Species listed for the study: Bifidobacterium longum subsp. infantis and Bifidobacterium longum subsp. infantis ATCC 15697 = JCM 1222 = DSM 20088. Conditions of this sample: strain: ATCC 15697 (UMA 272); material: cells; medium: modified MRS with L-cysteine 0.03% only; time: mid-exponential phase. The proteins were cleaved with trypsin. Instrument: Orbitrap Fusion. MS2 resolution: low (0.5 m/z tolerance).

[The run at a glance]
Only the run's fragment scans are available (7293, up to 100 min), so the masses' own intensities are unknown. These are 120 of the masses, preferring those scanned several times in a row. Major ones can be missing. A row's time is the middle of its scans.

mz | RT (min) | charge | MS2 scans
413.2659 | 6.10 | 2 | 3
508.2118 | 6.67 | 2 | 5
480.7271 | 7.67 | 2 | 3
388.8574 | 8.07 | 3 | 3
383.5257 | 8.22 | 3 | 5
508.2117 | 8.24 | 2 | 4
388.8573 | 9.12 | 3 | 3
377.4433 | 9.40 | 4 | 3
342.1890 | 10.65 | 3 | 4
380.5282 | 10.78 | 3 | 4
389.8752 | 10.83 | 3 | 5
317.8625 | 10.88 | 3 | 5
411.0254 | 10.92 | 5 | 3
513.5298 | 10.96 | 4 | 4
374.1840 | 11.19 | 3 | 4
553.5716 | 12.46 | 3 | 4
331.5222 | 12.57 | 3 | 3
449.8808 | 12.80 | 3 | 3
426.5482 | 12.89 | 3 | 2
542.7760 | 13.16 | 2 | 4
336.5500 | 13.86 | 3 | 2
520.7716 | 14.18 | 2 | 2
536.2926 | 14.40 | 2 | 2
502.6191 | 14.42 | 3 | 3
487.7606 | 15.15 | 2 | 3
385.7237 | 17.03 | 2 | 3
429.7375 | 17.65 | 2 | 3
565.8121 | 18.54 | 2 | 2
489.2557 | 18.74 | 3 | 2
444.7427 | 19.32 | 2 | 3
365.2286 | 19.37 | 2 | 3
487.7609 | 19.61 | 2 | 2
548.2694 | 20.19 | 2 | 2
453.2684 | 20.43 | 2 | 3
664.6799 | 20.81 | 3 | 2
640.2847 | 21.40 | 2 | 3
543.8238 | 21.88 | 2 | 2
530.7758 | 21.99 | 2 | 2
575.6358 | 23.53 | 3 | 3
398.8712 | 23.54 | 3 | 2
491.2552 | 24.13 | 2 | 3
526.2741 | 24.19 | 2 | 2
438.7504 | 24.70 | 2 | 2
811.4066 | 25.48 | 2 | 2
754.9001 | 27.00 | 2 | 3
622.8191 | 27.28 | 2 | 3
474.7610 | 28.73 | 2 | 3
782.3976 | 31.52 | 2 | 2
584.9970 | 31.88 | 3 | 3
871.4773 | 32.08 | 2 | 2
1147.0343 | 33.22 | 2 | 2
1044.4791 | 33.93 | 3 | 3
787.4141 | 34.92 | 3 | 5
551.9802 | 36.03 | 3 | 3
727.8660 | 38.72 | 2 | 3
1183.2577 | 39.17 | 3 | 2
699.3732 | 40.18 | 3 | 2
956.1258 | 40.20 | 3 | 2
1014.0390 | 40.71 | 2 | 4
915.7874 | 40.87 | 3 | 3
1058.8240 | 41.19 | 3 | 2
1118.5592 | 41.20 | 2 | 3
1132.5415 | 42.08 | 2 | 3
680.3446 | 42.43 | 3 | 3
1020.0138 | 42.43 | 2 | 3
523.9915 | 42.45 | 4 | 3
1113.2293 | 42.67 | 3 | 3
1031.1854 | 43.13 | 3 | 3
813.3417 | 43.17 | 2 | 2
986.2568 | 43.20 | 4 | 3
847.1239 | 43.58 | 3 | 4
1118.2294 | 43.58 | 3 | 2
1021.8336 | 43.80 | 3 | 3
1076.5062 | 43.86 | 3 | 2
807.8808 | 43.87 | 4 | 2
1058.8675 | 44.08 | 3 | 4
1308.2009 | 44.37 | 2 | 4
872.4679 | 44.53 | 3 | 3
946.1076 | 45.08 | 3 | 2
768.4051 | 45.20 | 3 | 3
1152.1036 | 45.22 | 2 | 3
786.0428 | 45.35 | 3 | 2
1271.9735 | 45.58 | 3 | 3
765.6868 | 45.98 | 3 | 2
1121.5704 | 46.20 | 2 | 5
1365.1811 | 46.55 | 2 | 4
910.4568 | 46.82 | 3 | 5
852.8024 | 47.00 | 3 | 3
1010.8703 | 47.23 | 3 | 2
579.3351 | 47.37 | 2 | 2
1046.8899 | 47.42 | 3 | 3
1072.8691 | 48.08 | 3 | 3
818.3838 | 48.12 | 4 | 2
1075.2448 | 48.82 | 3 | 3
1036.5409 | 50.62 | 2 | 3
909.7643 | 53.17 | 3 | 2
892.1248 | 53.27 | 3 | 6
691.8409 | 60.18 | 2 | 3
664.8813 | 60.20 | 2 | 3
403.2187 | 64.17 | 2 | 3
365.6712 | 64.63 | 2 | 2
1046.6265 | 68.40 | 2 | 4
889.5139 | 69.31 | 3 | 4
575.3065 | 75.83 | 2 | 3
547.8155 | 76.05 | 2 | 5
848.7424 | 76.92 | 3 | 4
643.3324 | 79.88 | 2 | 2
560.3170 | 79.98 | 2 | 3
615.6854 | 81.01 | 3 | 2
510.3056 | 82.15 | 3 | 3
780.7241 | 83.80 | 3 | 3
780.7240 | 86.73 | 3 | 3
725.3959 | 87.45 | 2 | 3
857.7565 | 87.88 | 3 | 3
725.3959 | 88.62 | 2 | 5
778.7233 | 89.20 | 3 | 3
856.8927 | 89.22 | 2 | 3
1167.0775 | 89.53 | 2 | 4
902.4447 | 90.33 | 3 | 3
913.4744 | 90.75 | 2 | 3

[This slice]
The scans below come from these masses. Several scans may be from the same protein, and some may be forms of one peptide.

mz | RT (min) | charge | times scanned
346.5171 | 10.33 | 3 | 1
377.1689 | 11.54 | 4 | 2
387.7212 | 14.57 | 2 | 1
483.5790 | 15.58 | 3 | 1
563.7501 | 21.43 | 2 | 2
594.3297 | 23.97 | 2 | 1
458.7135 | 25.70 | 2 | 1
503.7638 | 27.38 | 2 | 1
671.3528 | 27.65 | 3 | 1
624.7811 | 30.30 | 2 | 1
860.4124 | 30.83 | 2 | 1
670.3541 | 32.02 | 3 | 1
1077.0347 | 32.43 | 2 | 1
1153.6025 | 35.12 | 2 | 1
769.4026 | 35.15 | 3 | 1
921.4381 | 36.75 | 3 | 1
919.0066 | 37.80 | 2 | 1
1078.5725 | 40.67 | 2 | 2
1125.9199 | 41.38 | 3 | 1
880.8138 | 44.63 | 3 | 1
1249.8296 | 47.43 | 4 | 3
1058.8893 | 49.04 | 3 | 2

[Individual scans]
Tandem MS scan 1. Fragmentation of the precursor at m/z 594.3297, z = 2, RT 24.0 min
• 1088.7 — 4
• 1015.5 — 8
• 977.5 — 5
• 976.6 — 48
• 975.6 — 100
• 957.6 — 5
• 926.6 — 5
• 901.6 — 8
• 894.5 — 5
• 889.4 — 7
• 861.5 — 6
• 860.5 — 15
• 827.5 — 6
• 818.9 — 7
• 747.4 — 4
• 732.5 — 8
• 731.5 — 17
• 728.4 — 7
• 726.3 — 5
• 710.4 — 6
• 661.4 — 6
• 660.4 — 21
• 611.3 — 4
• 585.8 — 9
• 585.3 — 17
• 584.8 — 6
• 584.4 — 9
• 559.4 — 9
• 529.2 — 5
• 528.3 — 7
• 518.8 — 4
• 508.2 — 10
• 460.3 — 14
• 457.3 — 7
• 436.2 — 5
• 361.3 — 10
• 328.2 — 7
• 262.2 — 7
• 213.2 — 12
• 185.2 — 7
What each peak is:
mz,ion
185.2,a_2
213.2,b_2
262.2,y_2
328.2,b_3
361.3,y_3
457.3,b_4
460.3,y_4
528.3,b_5
559.4,y_5
585.3,prec-H2O²⁺
611.3,b_6-H2O
660.4,y_6
661.4,y_6 M+1
710.4,b_7-H2O
728.4,b_7
731.5,y_7
732.5,y_7 M+1
827.5,b_8
860.5,y_8
861.5,y_8 M+1
926.6,b_9
957.6,y_9-H2O
975.6,y_9
976.6,y_9 M+1
1088.7,y_10
Putative peptide: VLDEATVVVDK
Estimated probability: 99%

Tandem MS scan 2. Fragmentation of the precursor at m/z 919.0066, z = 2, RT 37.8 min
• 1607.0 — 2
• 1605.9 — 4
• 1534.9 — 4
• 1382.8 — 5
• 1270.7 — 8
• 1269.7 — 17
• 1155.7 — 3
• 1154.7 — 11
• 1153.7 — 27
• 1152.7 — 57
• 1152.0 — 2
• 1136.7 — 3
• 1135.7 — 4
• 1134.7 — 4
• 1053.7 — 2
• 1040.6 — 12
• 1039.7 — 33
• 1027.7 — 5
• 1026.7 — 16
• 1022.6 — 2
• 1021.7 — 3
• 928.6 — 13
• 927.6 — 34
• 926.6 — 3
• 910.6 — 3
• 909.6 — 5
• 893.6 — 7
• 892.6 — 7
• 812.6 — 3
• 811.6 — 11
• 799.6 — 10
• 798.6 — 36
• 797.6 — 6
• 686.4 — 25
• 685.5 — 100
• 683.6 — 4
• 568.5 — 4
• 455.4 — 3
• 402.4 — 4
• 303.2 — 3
What each peak is:
mz,ion
303.2,y_3
402.4,y_4
455.4,b_4
568.5,b_5
683.6,b_6
685.5,y_7
686.4,y_7 M+1
798.6,y_8
799.6,y_8 M+1
811.6,b_7
812.6,b_7 M+1
892.6,b_8-H2O
909.6,y_9-H2O
927.6,y_9
928.6,y_9 M+1
1021.7,b_9-H2O
1026.7,y_10
1027.7,y_10 M+1
1039.7,b_9
1040.6,b_9 M+1
1134.7,b_10-H2O
1135.7,b_10-NH3
1152.7,b_10
1153.7,b_10 M+1
1154.7,y_11
1155.7,y_11 M+1
1269.7,y_12
1270.7,y_12 M+1
1382.8,y_13
1534.9,b_14
1605.9,b_15
Putative peptide: VLELLDQVELPADVAGR
Estimated probability: 99%

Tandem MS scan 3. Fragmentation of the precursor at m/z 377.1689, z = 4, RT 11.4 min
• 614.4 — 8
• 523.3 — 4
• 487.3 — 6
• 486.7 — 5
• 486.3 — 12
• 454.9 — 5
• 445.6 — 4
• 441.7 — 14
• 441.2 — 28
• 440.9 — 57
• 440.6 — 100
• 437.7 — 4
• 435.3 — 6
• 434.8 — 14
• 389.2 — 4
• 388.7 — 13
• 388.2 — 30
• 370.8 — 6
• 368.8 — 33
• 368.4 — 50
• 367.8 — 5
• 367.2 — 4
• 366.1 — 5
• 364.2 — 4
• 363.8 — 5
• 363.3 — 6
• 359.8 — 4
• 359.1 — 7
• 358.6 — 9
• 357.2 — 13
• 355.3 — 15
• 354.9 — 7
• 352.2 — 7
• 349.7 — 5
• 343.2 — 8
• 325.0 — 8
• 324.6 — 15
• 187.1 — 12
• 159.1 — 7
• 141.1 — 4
What each peak is: nothing assigned
Putative peptide: none found

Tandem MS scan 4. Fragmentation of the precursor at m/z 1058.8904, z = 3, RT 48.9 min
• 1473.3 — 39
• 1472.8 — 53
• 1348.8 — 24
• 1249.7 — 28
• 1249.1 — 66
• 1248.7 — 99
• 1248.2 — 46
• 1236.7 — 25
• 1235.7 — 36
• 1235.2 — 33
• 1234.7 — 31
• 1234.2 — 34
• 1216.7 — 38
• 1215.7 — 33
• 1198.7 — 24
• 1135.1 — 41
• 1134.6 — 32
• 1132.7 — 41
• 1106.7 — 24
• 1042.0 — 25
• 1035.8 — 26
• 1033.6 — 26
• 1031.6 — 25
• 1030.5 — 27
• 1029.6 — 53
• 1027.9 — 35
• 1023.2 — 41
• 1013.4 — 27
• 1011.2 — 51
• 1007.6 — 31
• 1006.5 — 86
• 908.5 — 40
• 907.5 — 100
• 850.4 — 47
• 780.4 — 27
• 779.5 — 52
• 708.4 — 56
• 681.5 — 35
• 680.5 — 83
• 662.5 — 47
What each peak is:
mz,ion
662.5,b_7-H2O
680.5,b_7
681.5,b_7 M+1
708.4,y_6
779.5,y_7
780.4,y_7 M+1
850.4,y_8
907.5,y_9
908.5,y_9 M+1
1006.5,y_10
1007.6,y_10 M+1
1013.4,y_21-H2O²⁺ or y_21-NH3²⁺
1132.7,b_11
1135.1,b_23²⁺
1198.7,b_25²⁺
1234.2,b_26²⁺
1235.7,y_13
1236.7,y_13 M+1
1248.2,y_25²⁺
Putative peptide: LLPVGTVPPEEPSSPLVQVASAVGAAMDMVGR
Estimated probability: 90%

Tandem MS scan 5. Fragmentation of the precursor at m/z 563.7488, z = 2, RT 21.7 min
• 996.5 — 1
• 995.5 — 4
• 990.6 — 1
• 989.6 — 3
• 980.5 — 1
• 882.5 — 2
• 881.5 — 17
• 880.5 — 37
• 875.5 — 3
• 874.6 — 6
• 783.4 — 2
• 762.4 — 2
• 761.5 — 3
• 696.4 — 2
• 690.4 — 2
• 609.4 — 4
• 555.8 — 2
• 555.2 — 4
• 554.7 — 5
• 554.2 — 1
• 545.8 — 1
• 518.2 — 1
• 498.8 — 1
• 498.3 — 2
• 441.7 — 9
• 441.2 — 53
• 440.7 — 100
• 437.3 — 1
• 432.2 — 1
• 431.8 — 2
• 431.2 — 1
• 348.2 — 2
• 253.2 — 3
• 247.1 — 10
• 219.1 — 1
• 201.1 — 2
What each peak is:
mz,ion
219.1,a_2
247.1,b_2
431.2,b_4
440.7,y_8²⁺
498.3,y_9²⁺
518.2,b_5
554.7,prec-H2O²⁺
609.4,y_5
696.4,y_6
880.5,y_8
881.5,y_8 M+1
980.5,b_9
995.5,y_9
996.5,y_9 M+1
Putative peptide: MDPSSPYAMK
Estimated probability: 99%

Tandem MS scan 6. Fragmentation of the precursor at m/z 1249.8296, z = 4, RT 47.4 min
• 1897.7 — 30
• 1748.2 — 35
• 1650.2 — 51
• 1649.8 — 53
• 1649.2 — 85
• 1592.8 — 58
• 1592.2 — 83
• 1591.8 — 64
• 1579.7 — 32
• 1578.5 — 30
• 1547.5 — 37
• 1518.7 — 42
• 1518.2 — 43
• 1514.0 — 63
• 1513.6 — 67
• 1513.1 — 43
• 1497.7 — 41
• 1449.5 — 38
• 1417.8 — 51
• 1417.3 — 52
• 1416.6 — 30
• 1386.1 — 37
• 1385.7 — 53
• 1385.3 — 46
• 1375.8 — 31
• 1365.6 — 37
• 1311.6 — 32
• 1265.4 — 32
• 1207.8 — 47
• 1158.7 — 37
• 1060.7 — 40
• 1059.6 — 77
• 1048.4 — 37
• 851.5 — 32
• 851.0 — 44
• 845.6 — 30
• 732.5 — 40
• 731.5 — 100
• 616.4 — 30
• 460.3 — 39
What each peak is: nothing assigned
Putative peptide: not identified

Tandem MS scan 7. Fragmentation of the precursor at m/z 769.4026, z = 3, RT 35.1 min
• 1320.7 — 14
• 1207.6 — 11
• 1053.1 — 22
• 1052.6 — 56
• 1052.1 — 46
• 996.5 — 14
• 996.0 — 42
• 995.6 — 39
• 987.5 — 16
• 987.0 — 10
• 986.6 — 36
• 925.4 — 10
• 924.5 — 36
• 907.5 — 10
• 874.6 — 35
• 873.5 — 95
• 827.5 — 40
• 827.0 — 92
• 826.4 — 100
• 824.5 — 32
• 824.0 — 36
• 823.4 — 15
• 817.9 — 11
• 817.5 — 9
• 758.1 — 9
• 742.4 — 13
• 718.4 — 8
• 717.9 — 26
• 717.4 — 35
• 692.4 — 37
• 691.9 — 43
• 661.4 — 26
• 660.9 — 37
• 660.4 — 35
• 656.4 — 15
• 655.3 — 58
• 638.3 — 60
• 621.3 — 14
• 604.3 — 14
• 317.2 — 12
What each peak is:
mz,ion
317.2,y_3
604.3,b_13²⁺
638.3,b_7-NH3
655.3,b_7
656.4,b_7 M+1
660.4,y_6
660.9,b_14²⁺
691.9,y_13²⁺
717.4,b_15²⁺
742.4,y_14²⁺ or y_7-NH3
817.5,y_16-H2O²⁺
823.4,b_9
824.0,b_17²⁺
826.4,y_16²⁺
873.5,y_8
874.6,y_8 M+1
907.5,b_10-NH3
924.5,b_10
925.4,b_10 M+1
986.6,y_9
995.6,b_20²⁺
1052.1,b_21²⁺
1207.6,b_13
1320.7,b_14
Putative peptide: VANNAGQPATPADLINVDEVIGK
Estimated probability: 90%

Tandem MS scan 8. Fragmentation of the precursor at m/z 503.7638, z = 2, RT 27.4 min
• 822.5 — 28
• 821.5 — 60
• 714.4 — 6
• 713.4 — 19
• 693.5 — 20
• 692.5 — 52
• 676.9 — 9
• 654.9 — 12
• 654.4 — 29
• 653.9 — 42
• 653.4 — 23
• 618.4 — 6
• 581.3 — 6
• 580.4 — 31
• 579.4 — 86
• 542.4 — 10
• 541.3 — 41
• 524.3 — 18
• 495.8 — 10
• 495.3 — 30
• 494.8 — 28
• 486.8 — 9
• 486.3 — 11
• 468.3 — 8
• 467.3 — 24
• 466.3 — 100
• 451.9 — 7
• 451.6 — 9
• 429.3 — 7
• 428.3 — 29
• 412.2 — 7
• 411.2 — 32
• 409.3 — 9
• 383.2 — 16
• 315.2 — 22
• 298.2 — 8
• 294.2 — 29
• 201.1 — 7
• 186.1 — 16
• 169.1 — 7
What each peak is:
mz,ion
169.1,b_2-NH3
186.1,b_2
294.2,y_2
298.2,b_3-NH3
315.2,b_3
409.3,y_3
411.2,y_7²⁺ or b_4-NH3
428.3,b_4
429.3,b_4 M+1
466.3,y_4
467.3,y_4 M+1
494.8,prec-H2O²⁺
524.3,b_5-NH3
541.3,b_5
542.4,b_5 M+1
579.4,y_5
580.4,y_5 M+1
692.5,y_6
693.5,y_6 M+1
713.4,b_7
714.4,b_7 M+1
821.5,y_7
822.5,y_7 M+1
Putative peptide: ANELLGDFK
Estimated probability: 99%

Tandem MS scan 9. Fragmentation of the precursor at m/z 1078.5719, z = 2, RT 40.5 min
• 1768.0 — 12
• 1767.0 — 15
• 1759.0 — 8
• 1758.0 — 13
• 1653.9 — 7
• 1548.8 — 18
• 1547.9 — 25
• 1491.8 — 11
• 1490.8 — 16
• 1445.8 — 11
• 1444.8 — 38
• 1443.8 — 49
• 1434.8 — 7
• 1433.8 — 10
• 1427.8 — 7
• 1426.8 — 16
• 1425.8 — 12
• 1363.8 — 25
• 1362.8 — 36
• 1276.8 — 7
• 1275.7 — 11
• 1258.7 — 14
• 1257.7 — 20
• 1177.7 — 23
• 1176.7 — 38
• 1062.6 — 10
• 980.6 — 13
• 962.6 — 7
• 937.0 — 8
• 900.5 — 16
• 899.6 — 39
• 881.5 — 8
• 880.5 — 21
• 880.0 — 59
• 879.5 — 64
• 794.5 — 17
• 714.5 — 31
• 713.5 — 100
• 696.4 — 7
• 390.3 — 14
What each peak is:
mz,ion
390.3,y_3
696.4,y_6-NH3
713.5,y_6
714.5,y_6 M+1
794.5,b_9
879.5,y_16²⁺
899.6,y_7
900.5,y_7 M+1
937.0,y_17²⁺
962.6,b_11-H2O
980.6,b_11
1062.6,y_8
1176.7,y_9
1177.7,y_9 M+1
1257.7,b_13
1275.7,y_10
1276.8,y_10 M+1
1362.8,y_11
1363.8,y_11 M+1
1425.8,b_14-H2O
1426.8,b_14-NH3
1427.8,b_14-NH3 M+1
1433.8,y_12
1434.8,y_12 M+1
1443.8,b_14
1444.8,b_14 M+1
1490.8,y_13
1491.8,y_13 M+1
1547.9,y_14
1548.8,y_14 M+1
1653.9,b_16
1758.0,y_16
1759.0,y_16 M+1
1767.0,b_17
1768.0,b_17 M+1
Putative peptide: LGIDPLGGASVNYWPLINEK
Estimated probability: 99%

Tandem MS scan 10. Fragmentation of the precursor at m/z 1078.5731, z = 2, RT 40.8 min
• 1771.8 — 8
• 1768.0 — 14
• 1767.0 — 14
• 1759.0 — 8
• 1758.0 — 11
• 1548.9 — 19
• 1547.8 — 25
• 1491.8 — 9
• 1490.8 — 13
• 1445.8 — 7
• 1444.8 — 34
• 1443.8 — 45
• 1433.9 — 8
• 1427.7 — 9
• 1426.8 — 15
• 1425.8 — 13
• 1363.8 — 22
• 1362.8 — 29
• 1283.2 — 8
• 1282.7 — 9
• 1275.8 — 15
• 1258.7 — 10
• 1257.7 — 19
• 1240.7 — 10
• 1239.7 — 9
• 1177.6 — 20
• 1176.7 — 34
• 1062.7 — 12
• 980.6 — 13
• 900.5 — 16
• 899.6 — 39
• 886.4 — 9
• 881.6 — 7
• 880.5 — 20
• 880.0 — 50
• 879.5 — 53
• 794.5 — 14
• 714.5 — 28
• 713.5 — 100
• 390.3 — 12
The same precursor as scan 9 and at about the same time. Recurring here: scan 9's y_9, y_10, y_11, y_12, y_13, y_14, y_16 and y_16²⁺.
What each peak is:
mz,ion
390.3,y_3
713.5,y_6
714.5,y_6 M+1
794.5,b_9
879.5,y_16²⁺
899.6,y_7
900.5,y_7 M+1
980.6,b_11
1062.7,y_8
1176.7,y_9
1177.6,y_9 M+1
1239.7,b_13-H2O
1240.7,b_13-NH3
1257.7,b_13
1275.8,y_10
1362.8,y_11
1363.8,y_11 M+1
1425.8,b_14-H2O
1426.8,b_14-NH3
1427.7,b_14-NH3 M+1
1433.9,y_12
1443.8,b_14
1444.8,b_14 M+1
1490.8,y_13
1491.8,y_13 M+1
1547.8,y_14
1548.9,y_14 M+1
1758.0,y_16
1759.0,y_16 M+1
1767.0,b_17
1768.0,b_17 M+1
Putative peptide: LGIDPLGGASVNYWPLINEK
Estimated probability: 99%

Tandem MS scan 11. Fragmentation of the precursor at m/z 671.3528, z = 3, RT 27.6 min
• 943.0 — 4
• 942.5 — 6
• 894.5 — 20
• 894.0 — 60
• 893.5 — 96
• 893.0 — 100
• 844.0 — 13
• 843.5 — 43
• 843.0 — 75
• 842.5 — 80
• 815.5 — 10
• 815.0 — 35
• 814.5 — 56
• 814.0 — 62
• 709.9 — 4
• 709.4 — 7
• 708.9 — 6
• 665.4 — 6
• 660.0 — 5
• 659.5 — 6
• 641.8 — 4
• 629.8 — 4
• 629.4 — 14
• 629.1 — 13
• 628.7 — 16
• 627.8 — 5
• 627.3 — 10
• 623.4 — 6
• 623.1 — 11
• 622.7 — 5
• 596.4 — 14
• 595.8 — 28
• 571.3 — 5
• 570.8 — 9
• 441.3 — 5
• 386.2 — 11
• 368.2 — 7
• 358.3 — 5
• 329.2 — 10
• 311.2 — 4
What each peak is:
mz,ion
311.2,b_4-H2O
329.2,b_4
358.3,a_5
368.2,b_5-H2O
386.2,b_5
570.8,y_12²⁺
595.8,y_18³⁺
596.4,b_7
627.3,y_13²⁺
628.7,y_19³⁺
708.9,y_14²⁺
814.0,y_16²⁺
842.5,y_17²⁺
893.0,y_18²⁺
942.5,y_19²⁺
Putative peptide: AGVTGPLYLGSDTHALSGPAK
Estimated probability: 90%

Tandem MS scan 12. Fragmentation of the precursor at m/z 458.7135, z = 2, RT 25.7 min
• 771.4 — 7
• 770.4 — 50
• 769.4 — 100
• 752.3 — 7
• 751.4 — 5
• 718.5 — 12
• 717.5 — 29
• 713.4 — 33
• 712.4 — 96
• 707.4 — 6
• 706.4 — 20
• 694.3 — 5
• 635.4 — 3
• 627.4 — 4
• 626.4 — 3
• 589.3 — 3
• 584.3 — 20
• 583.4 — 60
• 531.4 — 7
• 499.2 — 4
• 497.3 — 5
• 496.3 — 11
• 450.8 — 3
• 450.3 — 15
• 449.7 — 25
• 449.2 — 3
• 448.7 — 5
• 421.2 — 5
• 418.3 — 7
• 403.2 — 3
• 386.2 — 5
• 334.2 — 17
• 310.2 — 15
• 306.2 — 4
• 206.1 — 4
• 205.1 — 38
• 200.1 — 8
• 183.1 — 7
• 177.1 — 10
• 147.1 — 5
What each peak is:
mz,ion
147.1,y_1
177.1,a_2
205.1,b_2
306.2,a_3
310.2,y_2
334.2,b_3
403.2,b_4-H2O
421.2,b_4
449.7,prec-H2O²⁺
496.3,y_3
497.3,y_3 M+1
583.4,y_4
584.3,y_4 M+1
589.3,b_5-H2O
694.3,y_5-H2O
712.4,y_5
713.4,y_5 M+1
751.4,y_6-H2O
769.4,y_6
Putative peptide: FGESWYK
Estimated probability: 99%

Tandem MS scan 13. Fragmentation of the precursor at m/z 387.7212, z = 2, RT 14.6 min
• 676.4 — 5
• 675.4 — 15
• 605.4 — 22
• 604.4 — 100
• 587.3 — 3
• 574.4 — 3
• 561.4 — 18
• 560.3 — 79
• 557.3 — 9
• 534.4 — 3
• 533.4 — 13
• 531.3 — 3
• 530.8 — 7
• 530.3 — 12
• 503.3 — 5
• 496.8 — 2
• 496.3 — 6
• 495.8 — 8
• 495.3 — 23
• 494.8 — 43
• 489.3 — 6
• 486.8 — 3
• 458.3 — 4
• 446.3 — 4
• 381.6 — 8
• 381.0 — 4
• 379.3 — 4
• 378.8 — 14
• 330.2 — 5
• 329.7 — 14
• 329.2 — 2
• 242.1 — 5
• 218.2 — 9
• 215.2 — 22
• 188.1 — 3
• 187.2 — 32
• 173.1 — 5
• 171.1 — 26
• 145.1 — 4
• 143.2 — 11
What each peak is:
mz,ion
143.2,a_2
171.1,b_2
218.2,y_2
242.1,b_3
329.2,b_4
378.8,prec-H2O²⁺
446.3,y_4
533.4,y_5
534.4,y_5 M+1
557.3,b_6
587.3,y_6-NH3
604.4,y_6
605.4,y_6 M+1
675.4,y_7
676.4,y_7 M+1
Putative peptide: VAASIDAK
Estimated probability: 99%

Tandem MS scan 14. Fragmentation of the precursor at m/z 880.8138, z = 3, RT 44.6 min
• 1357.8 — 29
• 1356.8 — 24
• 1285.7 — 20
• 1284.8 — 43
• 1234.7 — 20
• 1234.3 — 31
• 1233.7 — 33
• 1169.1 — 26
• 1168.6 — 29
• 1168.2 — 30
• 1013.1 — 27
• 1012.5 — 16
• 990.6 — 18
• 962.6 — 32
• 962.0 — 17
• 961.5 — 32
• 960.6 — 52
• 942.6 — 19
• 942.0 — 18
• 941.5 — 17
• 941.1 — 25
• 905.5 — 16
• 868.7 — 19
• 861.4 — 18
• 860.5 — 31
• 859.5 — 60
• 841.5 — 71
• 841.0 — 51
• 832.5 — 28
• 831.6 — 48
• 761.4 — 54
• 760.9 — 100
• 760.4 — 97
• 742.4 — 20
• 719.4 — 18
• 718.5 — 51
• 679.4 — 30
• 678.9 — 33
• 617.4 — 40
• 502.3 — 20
What each peak is:
mz,ion
502.3,y_4
617.4,y_5
678.9,y_12²⁺
718.5,y_6
719.4,y_6 M+1
742.4,b_7-H2O
760.4,b_7
831.6,y_7
832.5,y_7 M+1
841.0,y_15²⁺
859.5,b_8
860.5,b_8 M+1
905.5,b_17²⁺
941.1,y_17²⁺
942.6,b_9-H2O
960.6,b_9
961.5,b_9 M+1
962.0,b_18²⁺
990.6,y_18²⁺
1012.5,b_19²⁺
1168.2,b_22-H2O²⁺
1233.7,b_23²⁺
1284.8,b_12
1285.7,b_12 M+1
1356.8,y_12
Putative peptide: LFPMATVVTPNIPEAEVLTDTLIR
Estimated probability: 90%

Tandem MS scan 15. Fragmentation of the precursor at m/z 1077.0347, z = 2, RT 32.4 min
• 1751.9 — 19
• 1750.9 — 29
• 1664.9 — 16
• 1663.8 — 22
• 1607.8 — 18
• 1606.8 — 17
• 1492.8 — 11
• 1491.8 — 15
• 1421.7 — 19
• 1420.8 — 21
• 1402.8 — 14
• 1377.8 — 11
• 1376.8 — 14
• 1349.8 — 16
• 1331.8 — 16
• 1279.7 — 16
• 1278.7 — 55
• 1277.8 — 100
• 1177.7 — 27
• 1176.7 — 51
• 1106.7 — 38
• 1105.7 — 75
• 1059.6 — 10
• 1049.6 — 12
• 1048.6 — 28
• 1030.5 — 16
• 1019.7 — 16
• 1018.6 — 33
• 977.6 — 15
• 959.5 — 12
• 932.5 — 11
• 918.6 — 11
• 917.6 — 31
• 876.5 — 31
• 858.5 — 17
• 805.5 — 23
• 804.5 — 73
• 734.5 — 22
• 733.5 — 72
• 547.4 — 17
What each peak is:
mz,ion
547.4,b_6 or y_5
733.5,y_7
734.5,y_7 M+1
804.5,y_8
805.5,y_8 M+1
858.5,b_9-H2O
876.5,b_9
917.6,y_9
918.6,y_9 M+1
932.5,y_19²⁺
959.5,b_10-H2O
977.6,b_10
1018.6,y_10
1019.7,y_10 M+1
1030.5,b_11-H2O
1048.6,b_11
1049.6,b_11 M+1
1105.7,y_11
1106.7,y_11 M+1
1176.7,y_12
1177.7,y_12 M+1
1277.8,y_13
1278.7,y_13 M+1
1331.8,b_14-H2O
1349.8,b_14
1376.8,y_14
1377.8,y_14 M+1
1402.8,b_15-H2O
1420.8,b_15
1421.7,b_15 M+1
1491.8,y_15
1492.8,y_15 M+1
1606.8,y_16 or b_17
1663.8,y_17
1664.9,y_17 M+1
1750.9,y_18
1751.9,y_18 M+1
Putative peptide: FAALSGDDVTASTLAGEDITAK
Estimated probability: 99%

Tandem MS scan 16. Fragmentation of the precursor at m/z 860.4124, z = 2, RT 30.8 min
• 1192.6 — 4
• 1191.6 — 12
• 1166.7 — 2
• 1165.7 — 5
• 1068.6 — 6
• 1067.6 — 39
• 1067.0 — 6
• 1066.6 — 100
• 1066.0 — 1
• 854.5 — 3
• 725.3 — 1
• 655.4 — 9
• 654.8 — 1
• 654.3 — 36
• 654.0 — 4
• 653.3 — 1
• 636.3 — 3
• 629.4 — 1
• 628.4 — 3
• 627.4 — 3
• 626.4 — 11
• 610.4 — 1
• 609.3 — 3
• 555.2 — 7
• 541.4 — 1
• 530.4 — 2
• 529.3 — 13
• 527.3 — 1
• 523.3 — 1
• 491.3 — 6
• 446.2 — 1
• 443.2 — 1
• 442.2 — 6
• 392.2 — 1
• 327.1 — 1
What each peak is:
mz,ion
442.2,b_3
443.2,b_3 M+1
529.3,y_4
530.4,y_4 M+1
555.2,b_4
626.4,a_5
628.4,y_5
629.4,y_5 M+1
636.3,b_5-H2O
654.3,b_5
854.5,y_7
1066.6,y_9
1165.7,y_10
1166.7,y_10 M+1
1191.6,b_10
1192.6,b_10 M+1
Putative peptide: YYDLVPDPEVPEQR
Estimated probability: 99%

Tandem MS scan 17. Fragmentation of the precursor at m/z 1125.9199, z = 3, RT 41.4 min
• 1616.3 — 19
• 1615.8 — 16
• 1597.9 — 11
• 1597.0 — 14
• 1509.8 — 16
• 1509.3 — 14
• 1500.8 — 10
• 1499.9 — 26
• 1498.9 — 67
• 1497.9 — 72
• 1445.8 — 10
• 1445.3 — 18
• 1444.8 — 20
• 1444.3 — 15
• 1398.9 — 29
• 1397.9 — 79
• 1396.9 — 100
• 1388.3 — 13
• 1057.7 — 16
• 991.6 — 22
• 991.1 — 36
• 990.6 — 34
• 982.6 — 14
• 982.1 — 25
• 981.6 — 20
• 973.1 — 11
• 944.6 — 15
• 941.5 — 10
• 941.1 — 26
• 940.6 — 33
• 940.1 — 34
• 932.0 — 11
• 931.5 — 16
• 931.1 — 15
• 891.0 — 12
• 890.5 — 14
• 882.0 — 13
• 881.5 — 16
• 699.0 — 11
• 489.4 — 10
What each peak is:
mz,ion
489.4,y_4
699.0,y_12²⁺
881.5,b_18-H2O²⁺
890.5,b_18²⁺
931.1,b_19-H2O²⁺
940.1,b_19²⁺
944.6,y_8
981.6,b_20-H2O²⁺
990.6,b_20²⁺
1057.7,y_9
1396.9,y_12
1397.9,y_12 M+1
1444.3,b_28²⁺
1497.9,y_13
1498.9,y_13 M+1
1597.0,y_14
1597.9,y_14 M+1
1615.8,b_31²⁺
Putative peptide: TPAMLTHPITAISDDGSAVTPEILDQVLENVK
Estimated probability: 60%

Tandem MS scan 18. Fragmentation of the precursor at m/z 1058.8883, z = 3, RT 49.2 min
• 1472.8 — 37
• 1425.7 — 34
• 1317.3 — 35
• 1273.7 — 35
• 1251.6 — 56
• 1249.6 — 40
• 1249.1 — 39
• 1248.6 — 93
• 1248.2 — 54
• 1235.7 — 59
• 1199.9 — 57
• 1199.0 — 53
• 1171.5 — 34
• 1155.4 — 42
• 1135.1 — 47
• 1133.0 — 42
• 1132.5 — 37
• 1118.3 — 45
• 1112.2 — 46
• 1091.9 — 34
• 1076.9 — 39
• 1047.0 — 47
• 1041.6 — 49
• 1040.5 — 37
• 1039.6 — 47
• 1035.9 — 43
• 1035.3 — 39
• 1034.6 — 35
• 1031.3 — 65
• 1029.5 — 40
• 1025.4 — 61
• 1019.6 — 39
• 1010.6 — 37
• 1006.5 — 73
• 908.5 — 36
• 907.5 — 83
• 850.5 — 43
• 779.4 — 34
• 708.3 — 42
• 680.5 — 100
Same precursor as scan 4 and at about the same time. Recurring here: scan 4's b_7, y_6, y_7, y_8, y_9, y_10, y_13 and y_25²⁺.
What each peak is:
mz,ion
680.5,b_7
708.3,y_6
779.4,y_7
850.5,y_8
907.5,y_9
908.5,y_9 M+1
1006.5,y_10
1199.9,y_24²⁺
1235.7,y_13
1248.2,y_25²⁺
Putative peptide: LLPVGTVPPEEPSSPLVQVASAVGAAMDMVGR
Estimated probability: 90%

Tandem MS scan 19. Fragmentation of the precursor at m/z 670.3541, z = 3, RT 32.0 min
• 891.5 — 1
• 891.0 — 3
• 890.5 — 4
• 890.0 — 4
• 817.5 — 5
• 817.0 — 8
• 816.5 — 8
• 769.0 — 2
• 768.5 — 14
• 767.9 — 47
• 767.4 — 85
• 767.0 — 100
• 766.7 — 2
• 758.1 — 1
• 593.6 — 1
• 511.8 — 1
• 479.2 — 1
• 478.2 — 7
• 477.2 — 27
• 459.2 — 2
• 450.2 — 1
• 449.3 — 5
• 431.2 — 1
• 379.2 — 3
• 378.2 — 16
What each peak is:
mz,ion
378.2,b_3
379.2,b_3 M+1
449.3,a_4
477.2,b_4
478.2,b_4 M+1
767.0,y_14²⁺
816.5,y_15²⁺
890.0,y_16²⁺
Putative peptide: DDFVPTPVVSQAILTHNR
Estimated probability: 60%

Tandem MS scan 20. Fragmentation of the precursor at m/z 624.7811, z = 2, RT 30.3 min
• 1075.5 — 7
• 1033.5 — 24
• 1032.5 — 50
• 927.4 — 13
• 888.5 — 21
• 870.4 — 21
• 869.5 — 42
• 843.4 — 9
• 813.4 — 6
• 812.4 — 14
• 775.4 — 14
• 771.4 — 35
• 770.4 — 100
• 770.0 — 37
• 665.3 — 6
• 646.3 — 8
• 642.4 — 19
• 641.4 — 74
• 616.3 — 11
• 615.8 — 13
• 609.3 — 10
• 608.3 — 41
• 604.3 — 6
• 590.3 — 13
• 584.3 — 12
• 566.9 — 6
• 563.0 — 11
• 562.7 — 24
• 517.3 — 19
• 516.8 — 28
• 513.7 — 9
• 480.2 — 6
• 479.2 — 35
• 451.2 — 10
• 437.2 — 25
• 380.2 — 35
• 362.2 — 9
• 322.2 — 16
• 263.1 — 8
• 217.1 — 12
What each peak is:
mz,ion
217.1,b_2
322.2,y_2
362.2,b_3-H2O
380.2,b_3
437.2,y_3
451.2,a_4
479.2,b_4
480.2,b_4 M+1
516.8,y_8²⁺
584.3,y_4
590.3,b_5-H2O
608.3,b_5
609.3,b_5 M+1
615.8,prec-H2O²⁺
641.4,y_5
642.4,y_5 M+1
665.3,b_6
770.4,y_6
771.4,y_6 M+1
812.4,b_7
813.4,b_7 M+1
869.5,y_7
870.4,y_7 M+1
927.4,b_8
1032.5,y_8
1033.5,y_8 M+1
Putative peptide: SEYVEGFDFR
Estimated probability: 99%

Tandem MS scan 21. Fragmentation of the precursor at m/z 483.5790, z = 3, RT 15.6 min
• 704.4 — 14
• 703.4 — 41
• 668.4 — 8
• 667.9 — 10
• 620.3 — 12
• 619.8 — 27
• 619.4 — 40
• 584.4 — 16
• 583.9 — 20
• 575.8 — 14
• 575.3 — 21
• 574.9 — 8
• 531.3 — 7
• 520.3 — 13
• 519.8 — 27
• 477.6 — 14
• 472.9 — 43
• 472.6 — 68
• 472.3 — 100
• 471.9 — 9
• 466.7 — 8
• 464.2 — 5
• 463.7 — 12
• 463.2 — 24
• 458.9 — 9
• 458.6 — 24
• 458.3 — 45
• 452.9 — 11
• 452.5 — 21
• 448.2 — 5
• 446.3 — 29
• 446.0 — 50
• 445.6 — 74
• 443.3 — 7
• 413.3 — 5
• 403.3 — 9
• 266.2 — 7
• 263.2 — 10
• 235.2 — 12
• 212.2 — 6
What each peak is:
mz,ion
212.2,b_2
403.3,y_3
413.3,y_10³⁺
445.6,y_11³⁺
463.2,y_7²⁺
477.6,prec-H2O³⁺
519.8,y_8²⁺
531.3,y_4
574.9,y_9-H2O²⁺
583.9,y_9²⁺
619.4,y_10²⁺
667.9,y_11²⁺
Putative peptide: NPAQLHQEQVER
Estimated probability: 99%

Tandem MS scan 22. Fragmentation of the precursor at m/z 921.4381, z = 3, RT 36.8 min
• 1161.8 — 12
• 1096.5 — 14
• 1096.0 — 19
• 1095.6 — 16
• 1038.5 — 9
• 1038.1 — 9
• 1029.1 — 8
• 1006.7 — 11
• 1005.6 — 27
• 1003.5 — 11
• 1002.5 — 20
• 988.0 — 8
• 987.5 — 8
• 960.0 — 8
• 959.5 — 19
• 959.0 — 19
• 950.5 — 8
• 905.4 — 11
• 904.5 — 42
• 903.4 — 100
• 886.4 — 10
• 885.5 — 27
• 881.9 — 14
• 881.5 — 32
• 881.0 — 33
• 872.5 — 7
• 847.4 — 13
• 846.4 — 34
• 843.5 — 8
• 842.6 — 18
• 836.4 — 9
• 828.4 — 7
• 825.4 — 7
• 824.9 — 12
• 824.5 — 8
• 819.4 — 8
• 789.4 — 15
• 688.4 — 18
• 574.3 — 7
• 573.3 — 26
What each peak is:
mz,ion
573.3,y_5
574.3,y_5 M+1
688.4,y_6
789.4,y_7
824.5,b_15²⁺
828.4,y_8-H2O
846.4,y_8
847.4,y_8 M+1
881.0,b_16²⁺
885.5,y_9-H2O
886.4,y_9-H2O M+1
903.4,y_9
904.5,y_9 M+1
959.0,b_18²⁺
987.5,b_19²⁺
1002.5,y_10
1003.5,y_10 M+1
1029.1,b_20-H2O²⁺
1038.1,b_20²⁺
1095.6,b_21²⁺
Putative peptide: GLVDELNAGAWDKYDLVGGTDPDADR
Estimated probability: 90%

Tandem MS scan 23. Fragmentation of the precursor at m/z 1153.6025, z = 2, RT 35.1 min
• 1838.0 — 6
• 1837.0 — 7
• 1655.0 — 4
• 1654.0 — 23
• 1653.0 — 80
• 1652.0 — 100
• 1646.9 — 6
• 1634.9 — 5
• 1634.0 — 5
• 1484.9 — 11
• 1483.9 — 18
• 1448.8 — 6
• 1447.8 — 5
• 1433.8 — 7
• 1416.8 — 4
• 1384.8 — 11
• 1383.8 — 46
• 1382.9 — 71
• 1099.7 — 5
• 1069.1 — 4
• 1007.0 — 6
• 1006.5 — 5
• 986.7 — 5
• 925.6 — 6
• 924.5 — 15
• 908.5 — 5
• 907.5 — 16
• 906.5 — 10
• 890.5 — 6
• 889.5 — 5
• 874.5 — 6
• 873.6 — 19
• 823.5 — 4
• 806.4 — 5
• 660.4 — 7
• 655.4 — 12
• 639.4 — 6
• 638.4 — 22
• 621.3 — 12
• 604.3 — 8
Same neutral mass as scan 7, in a different charge state and at about the same time. Recurring here: that scan's b_7, b_9, b_10, y_6, y_8 and y_9.
What each peak is:
mz,ion
638.4,b_7-NH3
639.4,b_7-NH3 M+1
655.4,b_7
660.4,y_6
806.4,b_9-NH3
823.5,b_9
873.6,y_8
874.5,y_8 M+1
906.5,b_10-H2O
907.5,b_10-NH3
908.5,b_10-NH3 M+1
924.5,b_10
925.6,b_10 M+1
986.7,y_9
1099.7,y_10
1382.9,y_13
1383.8,y_13 M+1
1416.8,b_15-NH3
1433.8,b_15
1483.9,y_14
1484.9,y_14 M+1
1634.0,y_16-H2O
1646.9,b_17
1652.0,y_16
1653.0,y_16 M+1
1837.0,y_18
1838.0,y_18 M+1
Putative peptide: VANNAGQPATPADLINVDEVIGK
Estimated probability: 90%

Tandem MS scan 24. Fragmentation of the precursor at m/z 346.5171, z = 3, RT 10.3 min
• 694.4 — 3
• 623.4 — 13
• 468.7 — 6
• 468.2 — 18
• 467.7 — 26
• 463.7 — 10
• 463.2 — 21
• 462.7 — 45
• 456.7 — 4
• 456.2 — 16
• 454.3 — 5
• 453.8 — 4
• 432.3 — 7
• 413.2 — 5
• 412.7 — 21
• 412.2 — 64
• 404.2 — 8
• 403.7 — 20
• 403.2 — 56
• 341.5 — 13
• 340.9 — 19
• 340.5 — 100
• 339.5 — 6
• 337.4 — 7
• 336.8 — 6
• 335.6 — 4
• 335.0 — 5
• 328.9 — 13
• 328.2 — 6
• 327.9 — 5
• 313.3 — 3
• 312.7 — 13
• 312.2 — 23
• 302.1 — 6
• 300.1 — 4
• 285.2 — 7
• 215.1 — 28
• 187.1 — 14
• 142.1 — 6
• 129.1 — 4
What each peak is:
mz,ion
129.1,y_1-H2O
187.1,a_2
215.1,b_2
285.2,b_6²⁺
312.2,y_6²⁺
340.5,prec-H2O³⁺
403.2,y_8-H2O²⁺
412.2,y_8²⁺
462.7,y_9²⁺
623.4,y_6
694.4,y_7
Putative peptide: LTEAPGNHAK
Estimated probability: 90%

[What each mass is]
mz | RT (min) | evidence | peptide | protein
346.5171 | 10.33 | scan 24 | LTEAPGNHAK | Phosphoglucomutase, alpha-D-glucose phosphate-specific (B7GN89)
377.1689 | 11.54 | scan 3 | no label | -
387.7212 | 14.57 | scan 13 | VAASIDAK | Phosphoglucomutase, alpha-D-glucose phosphate-specific (B7GN89)
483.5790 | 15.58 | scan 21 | NPAQLHQEQVER | Phosphoglucomutase, alpha-D-glucose phosphate-specific (B7GN89)
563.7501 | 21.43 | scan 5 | MDPSSPYAMK | Phosphoglucomutase, alpha-D-glucose phosphate-specific (B7GN89)
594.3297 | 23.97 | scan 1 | VLDEATVVVDK | Phosphoglucomutase, alpha-D-glucose phosphate-specific (B7GN89)
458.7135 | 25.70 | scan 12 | FGESWYK | Phosphoglucomutase, alpha-D-glucose phosphate-specific (B7GN89)
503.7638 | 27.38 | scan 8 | ANELLGDFK | Phosphoglucomutase, alpha-D-glucose phosphate-specific (B7GN89)
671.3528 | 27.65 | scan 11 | AGVTGPLYLGSDTHALSGPAK | Phosphoglucomutase, alpha-D-glucose phosphate-specific (B7GN89)
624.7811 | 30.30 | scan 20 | SEYVEGFDFR | Phosphoglucomutase, alpha-D-glucose phosphate-specific (B7GN89)
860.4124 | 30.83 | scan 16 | YYDLVPDPEVPEQR | Phosphoglucomutase, alpha-D-glucose phosphate-specific (B7GN89)
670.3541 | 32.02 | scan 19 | DDFVPTPVVSQAILTHNR (uncertain) | Phosphoglucomutase, alpha-D-glucose phosphate-specific (B7GN89), if the peptide is right
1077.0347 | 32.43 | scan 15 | FAALSGDDVTASTLAGEDITAK | Phosphoglucomutase, alpha-D-glucose phosphate-specific (B7GN89)
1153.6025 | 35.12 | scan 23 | VANNAGQPATPADLINVDEVIGK | Phosphoglucomutase, alpha-D-glucose phosphate-specific (B7GN89)
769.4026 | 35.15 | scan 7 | VANNAGQPATPADLINVDEVIGK | Phosphoglucomutase, alpha-D-glucose phosphate-specific (B7GN89)
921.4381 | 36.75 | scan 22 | GLVDELNAGAWDKYDLVGGTDPDADR | Phosphoglucomutase, alpha-D-glucose phosphate-specific (B7GN89)
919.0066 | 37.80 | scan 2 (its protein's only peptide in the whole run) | VLELLDQVELPADVAGR | ABC transporter related (B7GQ57) (rests on one peptide)
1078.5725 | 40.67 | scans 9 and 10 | LGIDPLGGASVNYWPLINEK | Phosphoglucomutase, alpha-D-glucose phosphate-specific (B7GN89)
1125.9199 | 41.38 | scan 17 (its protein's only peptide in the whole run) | TPAMLTHPITAISDDGSAVTPEILDQVLENVK (uncertain) | Amidohydrolase (B7GRV2), if the peptide is right (rests on one peptide)
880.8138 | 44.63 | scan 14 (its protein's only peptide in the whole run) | LFPMATVVTPNIPEAEVLTDTLIR | Phosphomethylpyrimidine kinase (B7GQ17) (rests on one peptide)
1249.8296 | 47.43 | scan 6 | no label | -
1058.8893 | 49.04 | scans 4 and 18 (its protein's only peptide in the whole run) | LLPVGTVPPEEPSSPLVQVASAVGAAMDMVGR | Aldehyde dehydrogenase (B7GU83) (rests on one peptide)

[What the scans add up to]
- Scans 1, 5, 7, 8, 9, 10, 11, 12, 13, 15, 16, 20, 21, 22, 23 and 24: 14 peptides of Phosphoglucomutase, alpha-D-glucose phosphate-specific (Blon_2184, B7GN89). These scans cover residues 2-38, 74-94, 184-192, 205-214, 237-256, 285-320, 371-378, 441-459, 473-504 and 544-554 of its 558 residues. Scan 19 may belong here too.